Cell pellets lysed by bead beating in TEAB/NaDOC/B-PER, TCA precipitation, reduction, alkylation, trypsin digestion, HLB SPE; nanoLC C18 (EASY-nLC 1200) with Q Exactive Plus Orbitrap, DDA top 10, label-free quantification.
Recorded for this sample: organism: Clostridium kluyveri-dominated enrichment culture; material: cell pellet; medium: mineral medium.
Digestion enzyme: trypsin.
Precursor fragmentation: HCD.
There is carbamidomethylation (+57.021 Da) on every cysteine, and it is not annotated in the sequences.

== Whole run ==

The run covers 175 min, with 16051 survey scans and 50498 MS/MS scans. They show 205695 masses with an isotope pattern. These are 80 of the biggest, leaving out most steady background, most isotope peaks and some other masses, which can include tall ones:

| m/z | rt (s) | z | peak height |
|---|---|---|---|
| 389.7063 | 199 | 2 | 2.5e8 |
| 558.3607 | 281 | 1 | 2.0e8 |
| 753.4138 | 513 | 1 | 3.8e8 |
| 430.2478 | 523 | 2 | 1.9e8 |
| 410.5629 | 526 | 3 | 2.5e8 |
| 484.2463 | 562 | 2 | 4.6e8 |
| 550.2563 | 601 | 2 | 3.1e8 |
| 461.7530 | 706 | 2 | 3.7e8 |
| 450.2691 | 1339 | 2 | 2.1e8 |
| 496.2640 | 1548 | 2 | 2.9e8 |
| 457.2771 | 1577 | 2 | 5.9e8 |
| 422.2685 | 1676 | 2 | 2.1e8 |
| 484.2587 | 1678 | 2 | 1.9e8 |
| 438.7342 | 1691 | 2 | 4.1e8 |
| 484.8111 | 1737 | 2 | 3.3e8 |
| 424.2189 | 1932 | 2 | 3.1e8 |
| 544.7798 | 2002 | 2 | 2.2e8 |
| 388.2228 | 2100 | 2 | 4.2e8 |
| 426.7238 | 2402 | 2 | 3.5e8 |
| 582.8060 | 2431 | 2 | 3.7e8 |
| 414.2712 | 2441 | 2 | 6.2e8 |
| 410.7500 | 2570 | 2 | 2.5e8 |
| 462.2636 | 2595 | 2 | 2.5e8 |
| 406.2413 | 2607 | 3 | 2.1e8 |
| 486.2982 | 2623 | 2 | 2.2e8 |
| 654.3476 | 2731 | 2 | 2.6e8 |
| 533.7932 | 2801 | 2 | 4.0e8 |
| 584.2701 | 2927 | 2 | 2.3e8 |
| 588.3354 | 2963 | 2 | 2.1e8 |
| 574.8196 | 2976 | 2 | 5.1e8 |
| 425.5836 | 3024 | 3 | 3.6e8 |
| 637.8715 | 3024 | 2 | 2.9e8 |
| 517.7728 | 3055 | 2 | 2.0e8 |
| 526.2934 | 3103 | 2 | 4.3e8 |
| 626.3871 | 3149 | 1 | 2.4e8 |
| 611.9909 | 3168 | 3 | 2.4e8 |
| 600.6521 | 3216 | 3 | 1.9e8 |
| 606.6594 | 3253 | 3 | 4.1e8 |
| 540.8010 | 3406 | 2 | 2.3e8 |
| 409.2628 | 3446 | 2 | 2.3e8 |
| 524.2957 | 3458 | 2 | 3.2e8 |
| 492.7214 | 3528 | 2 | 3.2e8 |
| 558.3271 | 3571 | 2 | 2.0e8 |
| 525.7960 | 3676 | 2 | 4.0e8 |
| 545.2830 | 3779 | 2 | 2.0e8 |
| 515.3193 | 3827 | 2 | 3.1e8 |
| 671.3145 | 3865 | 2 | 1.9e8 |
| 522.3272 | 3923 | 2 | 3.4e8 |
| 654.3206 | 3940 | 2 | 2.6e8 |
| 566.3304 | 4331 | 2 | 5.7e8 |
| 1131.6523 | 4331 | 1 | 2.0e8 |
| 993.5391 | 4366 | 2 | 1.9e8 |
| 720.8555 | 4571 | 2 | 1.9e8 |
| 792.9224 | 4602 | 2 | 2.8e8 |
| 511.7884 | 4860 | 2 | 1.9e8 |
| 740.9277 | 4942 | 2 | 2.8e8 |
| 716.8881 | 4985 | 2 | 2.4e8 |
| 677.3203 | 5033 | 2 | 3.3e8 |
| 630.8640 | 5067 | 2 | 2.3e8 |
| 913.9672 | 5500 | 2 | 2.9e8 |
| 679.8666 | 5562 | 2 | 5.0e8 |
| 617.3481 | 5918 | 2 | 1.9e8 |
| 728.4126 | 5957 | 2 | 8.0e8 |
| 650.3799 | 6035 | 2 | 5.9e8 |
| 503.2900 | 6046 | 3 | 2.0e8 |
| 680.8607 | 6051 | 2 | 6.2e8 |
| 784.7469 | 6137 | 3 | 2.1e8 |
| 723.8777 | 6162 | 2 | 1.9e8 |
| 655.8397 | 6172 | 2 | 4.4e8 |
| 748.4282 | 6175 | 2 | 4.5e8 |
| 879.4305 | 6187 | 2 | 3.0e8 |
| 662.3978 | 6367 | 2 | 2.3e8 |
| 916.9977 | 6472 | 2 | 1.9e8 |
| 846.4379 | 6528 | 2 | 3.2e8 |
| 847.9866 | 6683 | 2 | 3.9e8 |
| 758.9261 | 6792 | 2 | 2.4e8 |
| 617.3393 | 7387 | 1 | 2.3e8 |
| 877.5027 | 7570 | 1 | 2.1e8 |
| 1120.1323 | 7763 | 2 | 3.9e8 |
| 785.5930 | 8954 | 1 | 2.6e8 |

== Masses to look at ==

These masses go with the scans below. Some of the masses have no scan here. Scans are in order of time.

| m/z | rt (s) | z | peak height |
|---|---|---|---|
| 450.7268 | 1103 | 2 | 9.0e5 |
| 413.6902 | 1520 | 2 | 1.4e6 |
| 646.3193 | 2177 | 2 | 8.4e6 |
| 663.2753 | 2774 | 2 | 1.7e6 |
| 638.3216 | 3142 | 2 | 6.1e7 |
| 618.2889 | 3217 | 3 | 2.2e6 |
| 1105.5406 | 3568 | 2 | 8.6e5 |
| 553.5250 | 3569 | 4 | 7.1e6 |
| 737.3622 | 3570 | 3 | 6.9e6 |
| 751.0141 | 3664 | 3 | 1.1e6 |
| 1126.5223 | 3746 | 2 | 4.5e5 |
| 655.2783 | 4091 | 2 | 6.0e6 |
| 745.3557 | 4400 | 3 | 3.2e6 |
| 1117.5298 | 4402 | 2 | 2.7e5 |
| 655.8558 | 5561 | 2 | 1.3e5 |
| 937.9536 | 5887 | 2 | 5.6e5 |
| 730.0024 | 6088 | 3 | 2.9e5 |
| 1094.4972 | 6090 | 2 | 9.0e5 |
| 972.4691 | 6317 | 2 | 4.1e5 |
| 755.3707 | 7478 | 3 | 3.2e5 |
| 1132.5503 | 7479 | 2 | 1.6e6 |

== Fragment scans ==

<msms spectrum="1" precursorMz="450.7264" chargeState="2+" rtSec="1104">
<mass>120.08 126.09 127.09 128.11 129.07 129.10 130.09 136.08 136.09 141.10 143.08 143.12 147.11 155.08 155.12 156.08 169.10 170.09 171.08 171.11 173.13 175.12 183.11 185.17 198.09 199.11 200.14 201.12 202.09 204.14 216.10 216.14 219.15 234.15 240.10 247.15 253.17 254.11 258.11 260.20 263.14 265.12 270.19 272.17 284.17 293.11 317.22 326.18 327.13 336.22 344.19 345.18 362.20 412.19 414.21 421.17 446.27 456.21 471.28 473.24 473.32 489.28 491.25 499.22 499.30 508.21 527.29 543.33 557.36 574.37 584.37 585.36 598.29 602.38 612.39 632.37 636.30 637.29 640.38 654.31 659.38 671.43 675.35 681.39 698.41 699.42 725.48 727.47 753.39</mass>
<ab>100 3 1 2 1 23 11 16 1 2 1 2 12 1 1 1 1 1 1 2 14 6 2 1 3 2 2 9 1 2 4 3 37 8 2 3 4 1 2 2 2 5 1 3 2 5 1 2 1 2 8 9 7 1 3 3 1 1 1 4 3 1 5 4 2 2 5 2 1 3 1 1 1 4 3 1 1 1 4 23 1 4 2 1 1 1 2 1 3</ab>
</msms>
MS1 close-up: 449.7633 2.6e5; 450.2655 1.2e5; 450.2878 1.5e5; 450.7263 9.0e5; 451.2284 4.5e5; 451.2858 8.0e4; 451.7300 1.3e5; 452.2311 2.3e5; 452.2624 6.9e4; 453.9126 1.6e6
Interpreted peaks:
- imm(F), 120.08
- y1-H2O, 129.10
- y1-NH3, 130.09
- imm(Y), 136.08
- y1, 147.11
- internal QS-H2O, 198.09
- internal QS, 216.10
- y2-H2O, 216.14
- a2, 219.15
- y2, 234.15
- internal EQ-H2O, 240.10
- b2, 247.15
- internal EQ, 258.11
- internal VY, 263.14
- internal YE-CO, 265.12
- internal YE, 293.11
- y3-H2O, 344.19
- y3-NH3, 345.18
- y3, 362.20
- internal YEQ, 421.17
- y4-H2O, 473.24
- y4, 491.25
- internal YEQS, 508.21
- y5-H2O, 636.30
- y5, 654.31
Proposed sequence: FVYEQSK
Probability correct: 0.98

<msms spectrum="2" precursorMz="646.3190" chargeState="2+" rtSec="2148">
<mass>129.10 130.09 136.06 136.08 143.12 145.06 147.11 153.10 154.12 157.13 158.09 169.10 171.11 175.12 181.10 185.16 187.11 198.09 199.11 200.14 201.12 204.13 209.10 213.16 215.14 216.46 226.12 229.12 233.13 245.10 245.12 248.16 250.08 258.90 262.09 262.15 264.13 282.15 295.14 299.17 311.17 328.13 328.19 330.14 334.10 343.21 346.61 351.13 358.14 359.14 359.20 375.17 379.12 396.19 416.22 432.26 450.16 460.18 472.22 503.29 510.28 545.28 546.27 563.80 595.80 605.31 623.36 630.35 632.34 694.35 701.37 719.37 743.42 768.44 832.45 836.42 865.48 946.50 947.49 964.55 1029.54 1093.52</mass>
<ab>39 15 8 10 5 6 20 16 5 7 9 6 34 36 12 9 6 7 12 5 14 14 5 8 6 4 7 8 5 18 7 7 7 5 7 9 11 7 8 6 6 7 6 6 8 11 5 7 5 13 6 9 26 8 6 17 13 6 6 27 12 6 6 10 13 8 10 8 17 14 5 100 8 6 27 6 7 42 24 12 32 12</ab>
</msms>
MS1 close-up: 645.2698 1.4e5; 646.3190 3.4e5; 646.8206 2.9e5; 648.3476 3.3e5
Interpreted peaks:
- y1-NH3, 158.09
- a2, 171.11
- y1, 175.12
- b2-H2O, 181.10
- b2, 199.11
- y2-NH3, 245.12
- y2, 262.15
- b3-CH4SO, 282.15
- b3-H2O, 328.13
- internal PM[Oxidation]N, 359.14
- internal M[Oxidation]NI, 375.17
- b4-CH4SO, 396.19
- y4, 432.26
- b4, 460.18
- internal PM[Oxidation]NI, 472.22
- y5, 503.29
- y11-CH4SO 2+, 563.80
- y11 2+, 595.80
- y6, 632.34
- y7-H2O, 701.37
- y7, 719.37
- y8, 832.45
- y9, 946.50
- y10-CH4SO, 1029.54
- y10, 1093.52
Proposed sequence: TPM[Oxidation]NISEAGISR
Probability correct: 0.99

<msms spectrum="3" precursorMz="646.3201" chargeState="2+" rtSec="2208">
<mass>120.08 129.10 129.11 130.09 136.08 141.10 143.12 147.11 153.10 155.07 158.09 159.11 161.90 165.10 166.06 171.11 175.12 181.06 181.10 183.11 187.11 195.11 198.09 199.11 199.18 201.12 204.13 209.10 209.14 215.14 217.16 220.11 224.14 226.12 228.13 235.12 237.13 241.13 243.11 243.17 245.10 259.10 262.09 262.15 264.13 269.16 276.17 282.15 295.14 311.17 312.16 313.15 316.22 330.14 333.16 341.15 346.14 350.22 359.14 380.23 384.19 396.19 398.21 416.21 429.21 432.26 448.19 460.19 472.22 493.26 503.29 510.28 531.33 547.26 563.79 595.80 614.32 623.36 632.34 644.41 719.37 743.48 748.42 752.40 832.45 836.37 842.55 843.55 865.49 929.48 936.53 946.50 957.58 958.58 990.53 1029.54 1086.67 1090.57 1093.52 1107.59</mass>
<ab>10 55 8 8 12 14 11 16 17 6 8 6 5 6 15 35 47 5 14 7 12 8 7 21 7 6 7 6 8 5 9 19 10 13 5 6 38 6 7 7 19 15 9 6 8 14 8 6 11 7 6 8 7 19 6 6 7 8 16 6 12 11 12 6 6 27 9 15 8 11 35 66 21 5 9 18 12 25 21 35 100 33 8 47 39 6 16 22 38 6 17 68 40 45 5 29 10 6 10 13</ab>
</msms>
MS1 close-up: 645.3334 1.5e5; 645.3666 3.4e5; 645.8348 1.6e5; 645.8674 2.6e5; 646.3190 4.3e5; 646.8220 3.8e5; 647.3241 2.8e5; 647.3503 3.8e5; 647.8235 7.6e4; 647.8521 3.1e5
Same precursor as scan 2. Shared peaks include that scan's y4, y5, y6, y7, y8, y9, y10 and y11 2+.
Interpreted peaks:
- y1-NH3, 158.09
- a2, 171.11
- y1, 175.12
- b2-H2O, 181.10
- b2, 199.11
- y2, 262.15
- b3-CH4SO, 282.15
- b3, 346.14
- internal PM[Oxidation]N, 359.14
- b4-CH4SO, 396.19
- y4, 432.26
- b4, 460.19
- internal PM[Oxidation]NI, 472.22
- y5, 503.29
- y11-CH4SO 2+, 563.79
- y11 2+, 595.80
- y6-H2O, 614.32
- y6, 632.34
- y7, 719.37
- y8, 832.45
- y9-NH3, 929.48
- y9, 946.50
- y10-CH4SO, 1029.54
- y10, 1093.52
Proposed sequence: TPM[Oxidation]NISEAGISR
Probability correct: 0.99

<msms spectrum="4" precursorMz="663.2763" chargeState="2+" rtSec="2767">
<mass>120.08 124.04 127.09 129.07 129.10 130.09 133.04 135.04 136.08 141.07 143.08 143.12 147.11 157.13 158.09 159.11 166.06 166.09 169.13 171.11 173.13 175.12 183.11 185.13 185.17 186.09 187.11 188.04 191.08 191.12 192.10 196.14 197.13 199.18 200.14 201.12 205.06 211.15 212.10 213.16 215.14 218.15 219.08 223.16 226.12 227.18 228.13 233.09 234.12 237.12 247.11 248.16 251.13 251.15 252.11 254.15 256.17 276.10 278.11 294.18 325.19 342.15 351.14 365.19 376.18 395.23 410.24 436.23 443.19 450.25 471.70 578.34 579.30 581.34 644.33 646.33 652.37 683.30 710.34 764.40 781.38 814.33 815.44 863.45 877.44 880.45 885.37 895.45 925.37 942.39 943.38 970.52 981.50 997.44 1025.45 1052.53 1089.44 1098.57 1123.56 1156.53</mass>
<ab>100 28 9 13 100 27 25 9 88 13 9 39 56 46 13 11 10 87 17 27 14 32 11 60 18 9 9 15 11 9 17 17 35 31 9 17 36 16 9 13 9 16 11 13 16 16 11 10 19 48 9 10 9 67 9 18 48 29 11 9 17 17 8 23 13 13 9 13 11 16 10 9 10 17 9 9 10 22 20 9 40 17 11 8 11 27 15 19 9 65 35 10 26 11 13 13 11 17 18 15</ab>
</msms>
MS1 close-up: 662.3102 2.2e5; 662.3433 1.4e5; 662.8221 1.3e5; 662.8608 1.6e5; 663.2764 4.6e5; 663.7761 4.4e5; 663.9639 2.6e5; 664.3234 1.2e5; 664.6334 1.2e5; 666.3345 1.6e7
Interpreted peaks:
- imm(F), 120.08
- imm(C(cam)), 133.04
- y1, 166.09
- a2, 223.16
- y2, 237.12
- b2, 251.15
- internal AGM[Oxidation], 276.10
- b6 2+, 342.15
- b3, 365.19
- b4, 436.23
- b8 2+, 443.19
- b9 2+, 471.70
- b6, 683.30
- b7, 814.33
- b8, 885.37
- b9-NH3, 925.37
- b9, 942.39
- b10, 1089.44
Proposed sequence: LHNASCMAGM[Oxidation]AF
Probability correct: 0.99

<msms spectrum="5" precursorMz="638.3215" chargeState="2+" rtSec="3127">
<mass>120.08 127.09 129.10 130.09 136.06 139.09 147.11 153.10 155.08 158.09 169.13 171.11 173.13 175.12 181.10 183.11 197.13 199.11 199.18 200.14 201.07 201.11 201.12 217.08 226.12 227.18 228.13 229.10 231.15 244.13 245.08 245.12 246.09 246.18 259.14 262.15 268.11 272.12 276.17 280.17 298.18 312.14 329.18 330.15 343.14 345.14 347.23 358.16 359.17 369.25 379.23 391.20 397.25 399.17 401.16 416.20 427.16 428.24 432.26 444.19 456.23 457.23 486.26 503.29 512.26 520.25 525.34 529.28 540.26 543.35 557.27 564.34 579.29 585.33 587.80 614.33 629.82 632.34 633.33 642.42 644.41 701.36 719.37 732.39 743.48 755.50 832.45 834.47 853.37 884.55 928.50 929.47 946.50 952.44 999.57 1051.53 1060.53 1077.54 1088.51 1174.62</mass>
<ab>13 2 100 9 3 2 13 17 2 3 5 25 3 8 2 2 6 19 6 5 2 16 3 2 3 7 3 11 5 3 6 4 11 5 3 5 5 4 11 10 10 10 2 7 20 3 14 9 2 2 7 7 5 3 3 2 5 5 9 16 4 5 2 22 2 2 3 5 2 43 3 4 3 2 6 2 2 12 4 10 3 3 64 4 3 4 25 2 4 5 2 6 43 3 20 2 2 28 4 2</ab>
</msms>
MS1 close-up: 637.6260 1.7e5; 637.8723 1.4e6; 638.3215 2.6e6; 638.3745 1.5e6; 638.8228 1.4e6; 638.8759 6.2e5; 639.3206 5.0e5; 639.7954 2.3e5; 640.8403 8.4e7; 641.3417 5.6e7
Against scan 2, this peptide measures about 15.99 Da lighter. Recurring here: that scan's y1, y2, y4, y5, y6, y7, y8 and y9. Moved by the same mass, divided by the ion's charge: that scan's b4 to 444.19, y10 to 1077.54, y11 2+ to 587.80.
Interpreted peaks:
- y1-NH3, 158.09
- a2, 171.11
- y1, 175.12
- b2-H2O, 181.10
- b2, 199.11
- y2-NH3, 245.12
- y2, 262.15
- b3-H2O, 312.14
- internal AGIS, 329.18
- b3, 330.15
- internal PMN, 343.14
- internal SEAG, 345.14
- internal MNI, 359.17
- a4, 416.20
- b4-NH3, 427.16
- y4, 432.26
- b4, 444.19
- internal PMNI, 456.23
- y5-NH3, 486.26
- y5, 503.29
- a5, 529.28
- b5, 557.27
- y11-NH3 2+, 579.29
- y11 2+, 587.80
- y6-H2O, 614.33
- y6, 632.34
- y7-H2O, 701.36
- y7, 719.37
- y8, 832.45
- y9-NH3, 929.47
- y9, 946.50
- y10, 1077.54
Proposed sequence: TPMNISEAGISR
Probability correct: 0.99

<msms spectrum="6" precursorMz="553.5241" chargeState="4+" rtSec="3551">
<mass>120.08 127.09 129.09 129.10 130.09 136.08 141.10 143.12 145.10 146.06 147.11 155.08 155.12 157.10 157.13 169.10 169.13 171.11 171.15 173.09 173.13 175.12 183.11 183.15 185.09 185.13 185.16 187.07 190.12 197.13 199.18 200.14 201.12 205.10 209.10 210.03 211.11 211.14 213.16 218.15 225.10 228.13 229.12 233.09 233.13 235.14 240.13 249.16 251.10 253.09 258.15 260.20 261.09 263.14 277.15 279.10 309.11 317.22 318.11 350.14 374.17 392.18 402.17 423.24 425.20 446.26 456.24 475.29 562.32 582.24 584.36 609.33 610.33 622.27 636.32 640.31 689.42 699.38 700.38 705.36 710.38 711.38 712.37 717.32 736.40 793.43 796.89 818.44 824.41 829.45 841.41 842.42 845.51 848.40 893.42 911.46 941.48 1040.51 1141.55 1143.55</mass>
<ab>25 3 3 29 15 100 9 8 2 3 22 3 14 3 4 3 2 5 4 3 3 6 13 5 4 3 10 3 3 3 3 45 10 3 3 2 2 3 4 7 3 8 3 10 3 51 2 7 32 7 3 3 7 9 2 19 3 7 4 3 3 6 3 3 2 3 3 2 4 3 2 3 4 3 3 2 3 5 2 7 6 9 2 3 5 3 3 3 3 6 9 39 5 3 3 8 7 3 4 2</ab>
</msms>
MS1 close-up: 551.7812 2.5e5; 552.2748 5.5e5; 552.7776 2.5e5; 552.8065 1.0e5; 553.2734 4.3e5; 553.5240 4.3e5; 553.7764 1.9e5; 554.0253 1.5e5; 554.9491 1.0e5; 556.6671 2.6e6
Interpreted peaks:
- y1-H2O, 129.10
- y1-NH3, 130.09
- imm(Y), 136.08
- y1, 147.11
- a2, 200.14
- y2-NH3, 201.12
- b2-NH3, 211.11
- y2, 218.15
- b2, 228.13
- internal GSI-H2O, 240.13
- internal GSI, 258.15
- internal IDY, 392.18
- y9 2+, 456.24
- y5, 475.29
- y6, 562.32
- y7, 699.38
- b6-H2O, 700.38
- y9, 911.46
- y10, 1040.51
- y11, 1141.55
Proposed sequence: NIDYIVVDHTEPDHSGSIAK via the M+1 peak
Probability correct: 0.90

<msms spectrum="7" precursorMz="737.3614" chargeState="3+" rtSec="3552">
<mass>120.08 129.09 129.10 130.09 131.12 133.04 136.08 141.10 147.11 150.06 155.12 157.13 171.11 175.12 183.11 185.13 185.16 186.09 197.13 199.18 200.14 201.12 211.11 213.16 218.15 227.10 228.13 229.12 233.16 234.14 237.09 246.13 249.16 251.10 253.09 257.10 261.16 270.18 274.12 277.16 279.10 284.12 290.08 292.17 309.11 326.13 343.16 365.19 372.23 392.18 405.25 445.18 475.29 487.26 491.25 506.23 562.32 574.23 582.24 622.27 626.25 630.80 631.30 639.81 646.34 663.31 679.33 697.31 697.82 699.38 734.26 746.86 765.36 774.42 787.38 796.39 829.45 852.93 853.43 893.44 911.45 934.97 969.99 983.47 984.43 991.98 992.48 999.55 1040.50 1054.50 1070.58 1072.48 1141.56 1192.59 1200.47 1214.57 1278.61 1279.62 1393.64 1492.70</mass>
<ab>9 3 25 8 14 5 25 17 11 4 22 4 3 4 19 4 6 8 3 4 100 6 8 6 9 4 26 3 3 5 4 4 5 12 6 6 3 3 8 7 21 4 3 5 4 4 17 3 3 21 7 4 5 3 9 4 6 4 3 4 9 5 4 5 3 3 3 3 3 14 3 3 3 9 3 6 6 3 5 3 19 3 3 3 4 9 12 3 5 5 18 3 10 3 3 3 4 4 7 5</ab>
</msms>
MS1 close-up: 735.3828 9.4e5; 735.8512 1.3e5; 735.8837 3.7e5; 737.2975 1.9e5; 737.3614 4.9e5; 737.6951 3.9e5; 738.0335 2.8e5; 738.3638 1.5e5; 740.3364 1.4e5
Interpreted peaks:
- y1-H2O, 129.10
- y1-NH3, 130.09
- imm(Y), 136.08
- y1, 147.11
- internal IA-CO, 157.13
- internal IA, 185.13
- internal IV-CO, 185.16
- a2, 200.14
- y2-NH3, 201.12
- b2-NH3, 211.11
- internal IV, 213.16
- y2, 218.15
- internal EP, 227.10
- b2, 228.13
- internal ID, 229.12
- internal YI-CO, 249.16
- internal DY-CO, 251.10
- internal DH, 253.09
- internal YI, 277.16
- internal DY, 279.10
- b3-NH3, 326.13
- b3, 343.16
- internal IDY, 392.18
- y5, 475.29
- internal DYIV, 491.25
- b4, 506.23
- y6, 562.32
- y12-H2O 2+, 630.80
- y12-NH3 2+, 631.30
- y12 2+, 639.81
- y13 2+, 697.31
- y13 2+ iso1, 697.82
- y7, 699.38
- y14 2+, 746.86
- y15-H2O 2+, 787.38
- y15 2+, 796.39
- y16 2+, 852.93
- y9, 911.45
- y18-NH3 2+, 983.47
- y18 2+, 991.98
- y18 2+ iso1, 992.48
- y10, 1040.50
- y11, 1141.56
- y12, 1278.61
- y12 iso1, 1279.62
- y13, 1393.64
- y14, 1492.70
Proposed sequence: NIDYIVVDHTEPDHSGSIAK
Probability correct: 0.99

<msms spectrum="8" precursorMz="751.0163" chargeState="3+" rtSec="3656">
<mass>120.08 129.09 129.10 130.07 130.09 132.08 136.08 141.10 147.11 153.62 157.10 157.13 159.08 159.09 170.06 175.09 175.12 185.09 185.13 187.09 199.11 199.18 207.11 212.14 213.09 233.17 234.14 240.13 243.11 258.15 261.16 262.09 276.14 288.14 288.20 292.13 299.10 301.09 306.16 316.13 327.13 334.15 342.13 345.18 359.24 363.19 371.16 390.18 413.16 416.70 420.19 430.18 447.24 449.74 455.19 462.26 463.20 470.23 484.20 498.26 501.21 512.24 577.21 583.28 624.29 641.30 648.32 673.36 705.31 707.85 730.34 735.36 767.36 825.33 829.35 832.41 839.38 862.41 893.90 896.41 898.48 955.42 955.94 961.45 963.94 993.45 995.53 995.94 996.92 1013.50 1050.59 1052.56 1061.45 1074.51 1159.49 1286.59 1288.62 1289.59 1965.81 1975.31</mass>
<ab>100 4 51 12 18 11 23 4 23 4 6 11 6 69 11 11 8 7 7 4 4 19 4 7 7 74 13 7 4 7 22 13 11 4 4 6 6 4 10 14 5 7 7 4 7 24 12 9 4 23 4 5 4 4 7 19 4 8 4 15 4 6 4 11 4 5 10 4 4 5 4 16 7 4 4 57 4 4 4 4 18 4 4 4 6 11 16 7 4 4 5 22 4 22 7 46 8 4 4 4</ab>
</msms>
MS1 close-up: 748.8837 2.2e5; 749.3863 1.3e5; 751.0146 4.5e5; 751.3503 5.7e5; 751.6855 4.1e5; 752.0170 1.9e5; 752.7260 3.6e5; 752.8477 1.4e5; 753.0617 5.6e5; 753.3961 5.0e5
Interpreted peaks:
- imm(F), 120.08
- y1-H2O, 129.10
- y1-NH3, 130.09
- y1, 147.11
- internal PS-CO, 157.10
- imm(W), 159.09
- internal PS, 185.09
- internal PN[Deamidated], 213.09
- a2, 233.17
- y2-H2O, 258.15
- b2, 261.16
- internal NM[Oxidation], 262.09
- internal M[Oxidation]K, 276.14
- internal WE-CO, 288.14
- internal FW-CO, 306.16
- internal WE, 316.13
- internal PN[Deamidated]GG, 327.13
- internal FW, 334.15
- y3-H2O, 345.18
- y3, 363.19
- internal PSGE, 371.16
- internal NM[Oxidation]K, 390.18
- y8 2+, 416.70
- internal WEN, 430.18
- b3, 447.24
- internal PN[Deamidated]GGGA, 455.19
- y4, 462.26
- internal FWE, 463.20
- internal WENM[Oxidation], 577.21
- y6, 648.32
- y15 2+, 707.85
- y7, 735.36
- y8, 832.41
- y18-H2O 2+, 893.90
- y19-CH4SO 2+, 963.94
- y19 2+, 995.94
- y12, 1074.51
- y14, 1286.59
Proposed sequence: IFWENM[Oxidation]KPN[Deamidated]GGGAPSGEVSEK
Probability correct: 0.95

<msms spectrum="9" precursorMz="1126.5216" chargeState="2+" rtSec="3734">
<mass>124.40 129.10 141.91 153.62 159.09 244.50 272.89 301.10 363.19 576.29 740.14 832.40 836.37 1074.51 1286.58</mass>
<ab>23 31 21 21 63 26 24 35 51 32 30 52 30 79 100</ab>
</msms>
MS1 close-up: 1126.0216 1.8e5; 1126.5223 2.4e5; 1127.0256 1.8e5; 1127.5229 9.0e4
Interpreted peaks:
- y1-H2O, 129.10
- imm(W), 159.09
- y3, 363.19
- y8, 832.40
- y12, 1074.51
- y14, 1286.58
Proposed sequence: IFWENM[Oxidation]KPN[Deamidated]GGGAPSGEVSEK via the M+1 peak
Probability correct: 0.80
Lower-ranked matches: none of these, probability 0.20

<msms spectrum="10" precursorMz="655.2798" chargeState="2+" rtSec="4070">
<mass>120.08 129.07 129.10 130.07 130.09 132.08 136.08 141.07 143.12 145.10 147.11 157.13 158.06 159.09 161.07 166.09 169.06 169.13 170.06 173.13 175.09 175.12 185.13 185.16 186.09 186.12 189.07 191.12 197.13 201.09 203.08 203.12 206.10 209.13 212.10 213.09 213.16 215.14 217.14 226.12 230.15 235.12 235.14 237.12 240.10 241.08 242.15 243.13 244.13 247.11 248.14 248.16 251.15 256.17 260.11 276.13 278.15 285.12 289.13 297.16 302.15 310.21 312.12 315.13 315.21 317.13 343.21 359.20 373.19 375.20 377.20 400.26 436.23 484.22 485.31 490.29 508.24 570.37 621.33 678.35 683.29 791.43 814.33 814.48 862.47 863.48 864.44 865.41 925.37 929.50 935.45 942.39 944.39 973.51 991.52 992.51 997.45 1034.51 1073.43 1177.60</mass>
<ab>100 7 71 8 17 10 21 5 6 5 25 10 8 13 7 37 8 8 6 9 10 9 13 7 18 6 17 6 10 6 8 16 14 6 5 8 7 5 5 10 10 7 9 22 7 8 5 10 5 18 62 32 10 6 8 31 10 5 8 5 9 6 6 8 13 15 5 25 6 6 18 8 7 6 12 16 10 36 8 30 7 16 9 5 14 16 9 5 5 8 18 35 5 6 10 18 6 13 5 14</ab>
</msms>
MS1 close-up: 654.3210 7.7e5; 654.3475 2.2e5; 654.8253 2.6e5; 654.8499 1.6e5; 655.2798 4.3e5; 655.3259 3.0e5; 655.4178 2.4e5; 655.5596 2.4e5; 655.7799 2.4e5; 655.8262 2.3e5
Relative to scan 4, the neutral mass is about 15.99 Da lighter. Shared peaks include that scan's b2, b4, b6, b7, b9, y1 and y2. Moved by the same mass: that scan's b10 to 1073.43.
Interpreted peaks:
- imm(F), 120.08
- y1, 166.09
- y2, 237.12
- b2, 251.15
- b4, 436.23
- b6, 683.29
- b7, 814.33
- b9-NH3, 925.37
- b9, 942.39
- b10, 1073.43
Proposed sequence: LHNASCMAGMAF
Probability correct: 0.85
Lower-ranked matches: none of these, probability 0.15

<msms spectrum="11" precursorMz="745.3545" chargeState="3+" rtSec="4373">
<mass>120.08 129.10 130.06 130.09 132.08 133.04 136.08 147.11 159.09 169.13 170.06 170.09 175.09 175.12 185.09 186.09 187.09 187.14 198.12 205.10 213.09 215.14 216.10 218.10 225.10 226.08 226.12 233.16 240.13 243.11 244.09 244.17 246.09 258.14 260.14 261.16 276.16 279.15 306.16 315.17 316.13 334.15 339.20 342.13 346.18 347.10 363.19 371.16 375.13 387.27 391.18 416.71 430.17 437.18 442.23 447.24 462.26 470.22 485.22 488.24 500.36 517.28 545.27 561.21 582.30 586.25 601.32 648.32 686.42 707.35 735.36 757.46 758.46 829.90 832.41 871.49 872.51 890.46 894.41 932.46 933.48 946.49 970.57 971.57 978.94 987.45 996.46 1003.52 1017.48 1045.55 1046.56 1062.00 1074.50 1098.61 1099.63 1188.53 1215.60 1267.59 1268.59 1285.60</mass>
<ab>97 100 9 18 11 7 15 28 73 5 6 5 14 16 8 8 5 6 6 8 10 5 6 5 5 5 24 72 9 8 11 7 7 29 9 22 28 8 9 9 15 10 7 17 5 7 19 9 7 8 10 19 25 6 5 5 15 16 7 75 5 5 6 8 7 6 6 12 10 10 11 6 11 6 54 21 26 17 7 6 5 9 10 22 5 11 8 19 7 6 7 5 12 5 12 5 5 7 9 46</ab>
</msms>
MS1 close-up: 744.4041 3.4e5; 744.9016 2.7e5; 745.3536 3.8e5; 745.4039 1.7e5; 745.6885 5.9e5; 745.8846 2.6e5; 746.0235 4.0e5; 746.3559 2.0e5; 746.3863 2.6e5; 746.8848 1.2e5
Compared with scan 8, the neutral mass is about 16.99 Da lighter. Recurring here: that scan's y1, y3, y4, y6, y7, y8, y8 2+ and y12. Shifted by that mass, divided by the ion's charge: scan 8's y19 2+ to 987.45.
Interpreted peaks:
- imm(F), 120.08
- y1-H2O, 129.10
- y1-NH3, 130.09
- y1, 147.11
- imm(W), 159.09
- internal PS, 185.09
- internal GGA, 186.09
- internal NM-CO, 218.10
- internal EN-H2O, 226.08
- internal GAP, 226.12
- a2, 233.16
- internal GGGA, 243.11
- internal EN, 244.09
- internal NM, 246.09
- y2-H2O, 258.14
- internal MK, 260.14
- b2, 261.16
- y2, 276.16
- internal FW-CO, 306.16
- internal WE, 316.13
- internal FW, 334.15
- y3, 363.19
- internal PSGE, 371.16
- internal ENM, 375.13
- y8 2+, 416.71
- internal WEN, 430.17
- b3, 447.24
- y4, 462.26
- internal PSGEV, 470.22
- internal WENM, 561.21
- y6, 648.32
- y15 2+, 707.35
- y7, 735.36
- y17 2+, 829.90
- y8, 832.41
- y18 2+, 894.41
- y19-NH3 2+, 978.94
- y19 2+, 987.45
- y11, 1017.48
- y12, 1074.50
- y14-H2O, 1267.59
- y14-H2O iso1, 1268.59
- y14, 1285.60
Proposed sequence: IFWENMKPNGGGAPSGEVSEK
Probability correct: 0.99
Probable co-eluting peptide: KADMVMTLIPDEK/2 at m/z 745.88, with b3 315.17, y3 391.18, y4 488.24, b5 545.27, y5 601.32, y8 946.49, b9 1003.52, y9 1045.55, b11 1215.60

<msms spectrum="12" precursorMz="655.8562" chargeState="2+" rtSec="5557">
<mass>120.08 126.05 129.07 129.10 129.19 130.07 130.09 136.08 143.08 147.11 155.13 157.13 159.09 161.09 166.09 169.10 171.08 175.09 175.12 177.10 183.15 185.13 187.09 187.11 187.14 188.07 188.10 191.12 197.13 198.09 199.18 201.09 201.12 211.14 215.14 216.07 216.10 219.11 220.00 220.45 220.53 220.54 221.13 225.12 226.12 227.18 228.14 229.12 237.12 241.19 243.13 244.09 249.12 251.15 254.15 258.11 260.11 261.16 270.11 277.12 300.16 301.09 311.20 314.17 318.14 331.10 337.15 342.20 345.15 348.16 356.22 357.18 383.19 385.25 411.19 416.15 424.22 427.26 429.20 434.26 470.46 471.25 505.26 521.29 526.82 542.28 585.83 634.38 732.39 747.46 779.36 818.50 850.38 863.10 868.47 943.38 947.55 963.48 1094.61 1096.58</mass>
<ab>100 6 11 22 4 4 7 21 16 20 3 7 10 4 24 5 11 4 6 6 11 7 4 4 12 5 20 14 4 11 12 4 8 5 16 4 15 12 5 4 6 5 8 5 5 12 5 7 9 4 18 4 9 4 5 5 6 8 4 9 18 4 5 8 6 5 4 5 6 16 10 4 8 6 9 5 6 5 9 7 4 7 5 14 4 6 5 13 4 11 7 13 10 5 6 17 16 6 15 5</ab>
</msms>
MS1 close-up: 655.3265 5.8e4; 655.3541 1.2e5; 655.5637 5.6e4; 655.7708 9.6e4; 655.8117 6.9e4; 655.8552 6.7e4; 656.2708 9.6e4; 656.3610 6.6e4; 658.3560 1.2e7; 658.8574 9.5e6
Interpreted peaks:
- imm(F), 120.08
- y1-H2O, 129.10
- y1-NH3, 130.09
- y1, 147.11
- a2, 188.10
- b2-H2O, 198.09
- b2, 216.10
- internal EAL, 314.17
- b3-H2O, 345.15
- internal FEA, 348.16
- internal ALLS, 385.25
- internal EALL, 427.26
- y4, 434.26
- y5, 521.29
- y6, 634.38
- y7, 747.46
- y8, 818.50
- y9, 947.55
- y10, 1094.61
Proposed sequence: NTFEALLSTSVK via the M+1 peak
Probability correct: 0.99

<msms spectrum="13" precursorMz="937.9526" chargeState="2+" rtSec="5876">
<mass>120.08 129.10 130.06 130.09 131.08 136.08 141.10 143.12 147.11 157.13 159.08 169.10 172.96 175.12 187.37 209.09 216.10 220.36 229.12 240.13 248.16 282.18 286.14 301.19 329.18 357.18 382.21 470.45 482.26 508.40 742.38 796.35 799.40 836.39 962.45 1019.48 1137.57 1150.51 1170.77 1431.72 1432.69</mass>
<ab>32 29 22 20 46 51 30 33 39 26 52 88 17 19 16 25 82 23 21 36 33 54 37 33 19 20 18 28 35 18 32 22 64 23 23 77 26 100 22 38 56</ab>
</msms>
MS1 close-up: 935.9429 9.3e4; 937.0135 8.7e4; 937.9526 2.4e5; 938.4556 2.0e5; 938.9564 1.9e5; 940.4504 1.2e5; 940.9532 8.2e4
Interpreted peaks:
- y1-H2O, 129.10
- y1-NH3, 130.09
- a2, 131.08
- imm(Y), 136.08
- internal PA-CO, 141.10
- y1, 147.11
- b2, 159.08
- internal PA, 169.10
- b3, 216.10
- internal LD, 229.12
- y2, 248.16
- internal PAI, 282.18
- internal GLD, 286.14
- y3-H2O, 301.19
- b4, 329.18
- internal AGLD, 357.18
- y4, 482.26
- y6, 742.38
- y7, 799.40
- y8, 962.45
- y9, 1019.48
- y10, 1150.51
- y13, 1431.72
Proposed sequence: SAGLDPAIMGYGPYYATK
Probability correct: 0.99

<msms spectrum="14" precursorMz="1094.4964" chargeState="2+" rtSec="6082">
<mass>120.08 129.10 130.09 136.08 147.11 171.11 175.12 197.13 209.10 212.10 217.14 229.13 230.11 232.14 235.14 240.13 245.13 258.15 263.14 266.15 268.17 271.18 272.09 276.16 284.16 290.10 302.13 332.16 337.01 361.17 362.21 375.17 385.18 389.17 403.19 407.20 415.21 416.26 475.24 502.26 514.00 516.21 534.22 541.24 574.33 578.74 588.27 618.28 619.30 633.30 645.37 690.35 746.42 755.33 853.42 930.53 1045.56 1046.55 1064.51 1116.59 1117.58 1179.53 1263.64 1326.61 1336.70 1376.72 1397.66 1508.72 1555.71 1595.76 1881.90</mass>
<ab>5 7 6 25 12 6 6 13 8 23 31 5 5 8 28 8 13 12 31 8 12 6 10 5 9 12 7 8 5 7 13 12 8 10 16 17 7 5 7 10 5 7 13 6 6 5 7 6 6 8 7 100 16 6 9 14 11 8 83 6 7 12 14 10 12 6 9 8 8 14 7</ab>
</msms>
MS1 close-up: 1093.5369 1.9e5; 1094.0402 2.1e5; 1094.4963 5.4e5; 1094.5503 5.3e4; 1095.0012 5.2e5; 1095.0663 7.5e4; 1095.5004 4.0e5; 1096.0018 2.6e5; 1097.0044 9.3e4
Interpreted peaks:
- imm(F), 120.08
- y1-H2O, 129.10
- y1-NH3, 130.09
- imm(Y), 136.08
- y1, 147.11
- internal PN, 212.10
- a2, 217.14
- internal SAA, 230.11
- b2, 245.13
- y2-H2O, 258.15
- internal PSV-H2O, 266.15
- internal SSD-H2O, 272.09
- y2, 276.16
- internal PSV, 284.16
- internal SSD, 290.10
- internal SDV, 302.13
- b3, 332.16
- internal PNY, 375.17
- y3, 407.20
- b5-H2O, 516.21
- b5, 534.22
- b6, 633.30
- y6, 690.35
- y7, 853.42
- y9, 1064.51
- y10, 1179.53
- y11, 1326.61
- y12, 1397.66
- y14, 1555.71
Proposed sequence: MLSSDVSAAFDPNYPSVMEK
Probability correct: 0.99

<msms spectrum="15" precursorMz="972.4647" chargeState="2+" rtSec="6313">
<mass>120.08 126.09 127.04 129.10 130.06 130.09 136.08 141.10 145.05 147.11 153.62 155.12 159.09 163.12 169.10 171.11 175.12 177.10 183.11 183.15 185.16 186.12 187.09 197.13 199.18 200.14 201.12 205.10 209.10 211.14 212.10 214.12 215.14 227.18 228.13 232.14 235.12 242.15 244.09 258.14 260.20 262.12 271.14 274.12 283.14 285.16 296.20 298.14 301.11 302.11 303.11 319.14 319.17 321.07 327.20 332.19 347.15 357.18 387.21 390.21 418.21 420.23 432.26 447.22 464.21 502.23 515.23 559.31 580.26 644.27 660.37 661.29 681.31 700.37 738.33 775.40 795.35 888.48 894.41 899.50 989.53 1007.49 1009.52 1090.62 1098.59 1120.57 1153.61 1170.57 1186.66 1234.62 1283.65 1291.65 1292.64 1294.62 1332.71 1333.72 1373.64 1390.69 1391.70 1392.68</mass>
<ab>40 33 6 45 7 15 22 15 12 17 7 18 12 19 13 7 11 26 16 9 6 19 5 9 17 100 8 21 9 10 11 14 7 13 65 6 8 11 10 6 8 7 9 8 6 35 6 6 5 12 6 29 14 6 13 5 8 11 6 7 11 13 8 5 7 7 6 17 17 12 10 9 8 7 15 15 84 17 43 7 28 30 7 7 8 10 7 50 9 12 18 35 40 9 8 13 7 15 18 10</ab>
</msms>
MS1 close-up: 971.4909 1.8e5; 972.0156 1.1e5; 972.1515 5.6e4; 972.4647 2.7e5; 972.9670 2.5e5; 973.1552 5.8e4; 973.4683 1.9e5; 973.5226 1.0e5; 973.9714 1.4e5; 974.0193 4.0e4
Interpreted peaks:
- imm(F), 120.08
- y1-H2O, 129.10
- y1-NH3, 130.09
- imm(Y), 136.08
- y1, 147.11
- a2, 177.10
- b2-H2O, 187.09
- b2, 205.10
- internal VGG, 214.12
- y2, 260.20
- b3-NH3, 302.11
- b3, 319.14
- internal LVGG, 327.20
- internal NEI, 357.18
- a4, 390.21
- b4, 418.21
- y3, 420.23
- b5-NH3, 515.23
- y4, 580.26
- b6-NH3, 644.27
- b6, 661.29
- y5, 681.31
- y6, 738.33
- y7, 795.35
- y8, 894.41
- y9, 1007.49
- y10, 1170.57
- y11, 1283.65
Proposed sequence: GFNVNEIYLVGGTCCLK
Probability correct: 0.90

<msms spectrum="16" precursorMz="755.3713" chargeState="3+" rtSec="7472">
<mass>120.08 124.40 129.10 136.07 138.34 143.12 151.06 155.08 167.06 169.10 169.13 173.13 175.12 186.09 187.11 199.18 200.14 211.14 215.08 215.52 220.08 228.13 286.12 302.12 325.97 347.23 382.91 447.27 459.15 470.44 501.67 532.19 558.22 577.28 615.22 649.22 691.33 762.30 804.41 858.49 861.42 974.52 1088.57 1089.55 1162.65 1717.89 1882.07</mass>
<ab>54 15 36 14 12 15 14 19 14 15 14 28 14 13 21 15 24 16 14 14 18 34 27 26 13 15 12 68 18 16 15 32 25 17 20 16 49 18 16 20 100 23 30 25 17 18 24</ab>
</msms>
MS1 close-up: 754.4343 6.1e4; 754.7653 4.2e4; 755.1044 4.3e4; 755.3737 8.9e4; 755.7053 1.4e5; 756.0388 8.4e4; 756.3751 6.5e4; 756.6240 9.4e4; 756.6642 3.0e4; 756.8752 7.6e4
Interpreted peaks:
- y1-H2O, 129.10
- b2-H2O, 169.10
- b2, 187.11
- internal MPG, 286.12
- y3, 347.23
- internal PGMMD, 532.19
- y5, 577.28
- y6, 691.33
- y7, 804.41
- y8, 861.42
- y9, 974.52
- y10, 1088.57
Proposed sequence: VSMPGMMDTILNLGLNDDTVK
Probability correct: 0.90

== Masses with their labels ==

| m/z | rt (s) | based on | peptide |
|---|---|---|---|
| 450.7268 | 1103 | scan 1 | FVYEQSK |
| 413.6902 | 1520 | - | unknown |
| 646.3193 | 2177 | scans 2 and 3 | TPM[Oxidation]NISEAGISR |
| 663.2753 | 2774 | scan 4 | LHNASCMAGM[Oxidation]AF |
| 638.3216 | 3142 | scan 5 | TPMNISEAGISR |
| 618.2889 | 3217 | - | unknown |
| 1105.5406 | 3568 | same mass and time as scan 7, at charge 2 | NIDYIVVDHTEPDHSGSIAK |
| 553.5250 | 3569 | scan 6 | NIDYIVVDHTEPDHSGSIAK via the M+1 peak |
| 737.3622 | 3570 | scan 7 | NIDYIVVDHTEPDHSGSIAK |
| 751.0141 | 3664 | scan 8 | IFWENM[Oxidation]KPN[Deamidated]GGGAPSGEVSEK |
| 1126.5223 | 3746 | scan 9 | IFWENM[Oxidation]KPN[Deamidated]GGGAPSGEVSEK via the M+1 peak (uncertain) |
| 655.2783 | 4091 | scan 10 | LHNASCMAGMAF |
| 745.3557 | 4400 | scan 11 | IFWENMKPNGGGAPSGEVSEK |
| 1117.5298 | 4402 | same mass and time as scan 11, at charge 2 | IFWENMKPNGGGAPSGEVSEK |
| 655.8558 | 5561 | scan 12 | NTFEALLSTSVK via the M+1 peak |
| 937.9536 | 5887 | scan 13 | SAGLDPAIMGYGPYYATK |
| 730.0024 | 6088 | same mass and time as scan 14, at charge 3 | MLSSDVSAAFDPNYPSVMEK |
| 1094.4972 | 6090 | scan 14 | MLSSDVSAAFDPNYPSVMEK |
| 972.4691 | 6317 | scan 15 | GFNVNEIYLVGGTCCLK |
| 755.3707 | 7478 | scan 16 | VSMPGMMDTILNLGLNDDTVK |
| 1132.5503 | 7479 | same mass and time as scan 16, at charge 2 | VSMPGMMDTILNLGLNDDTVK |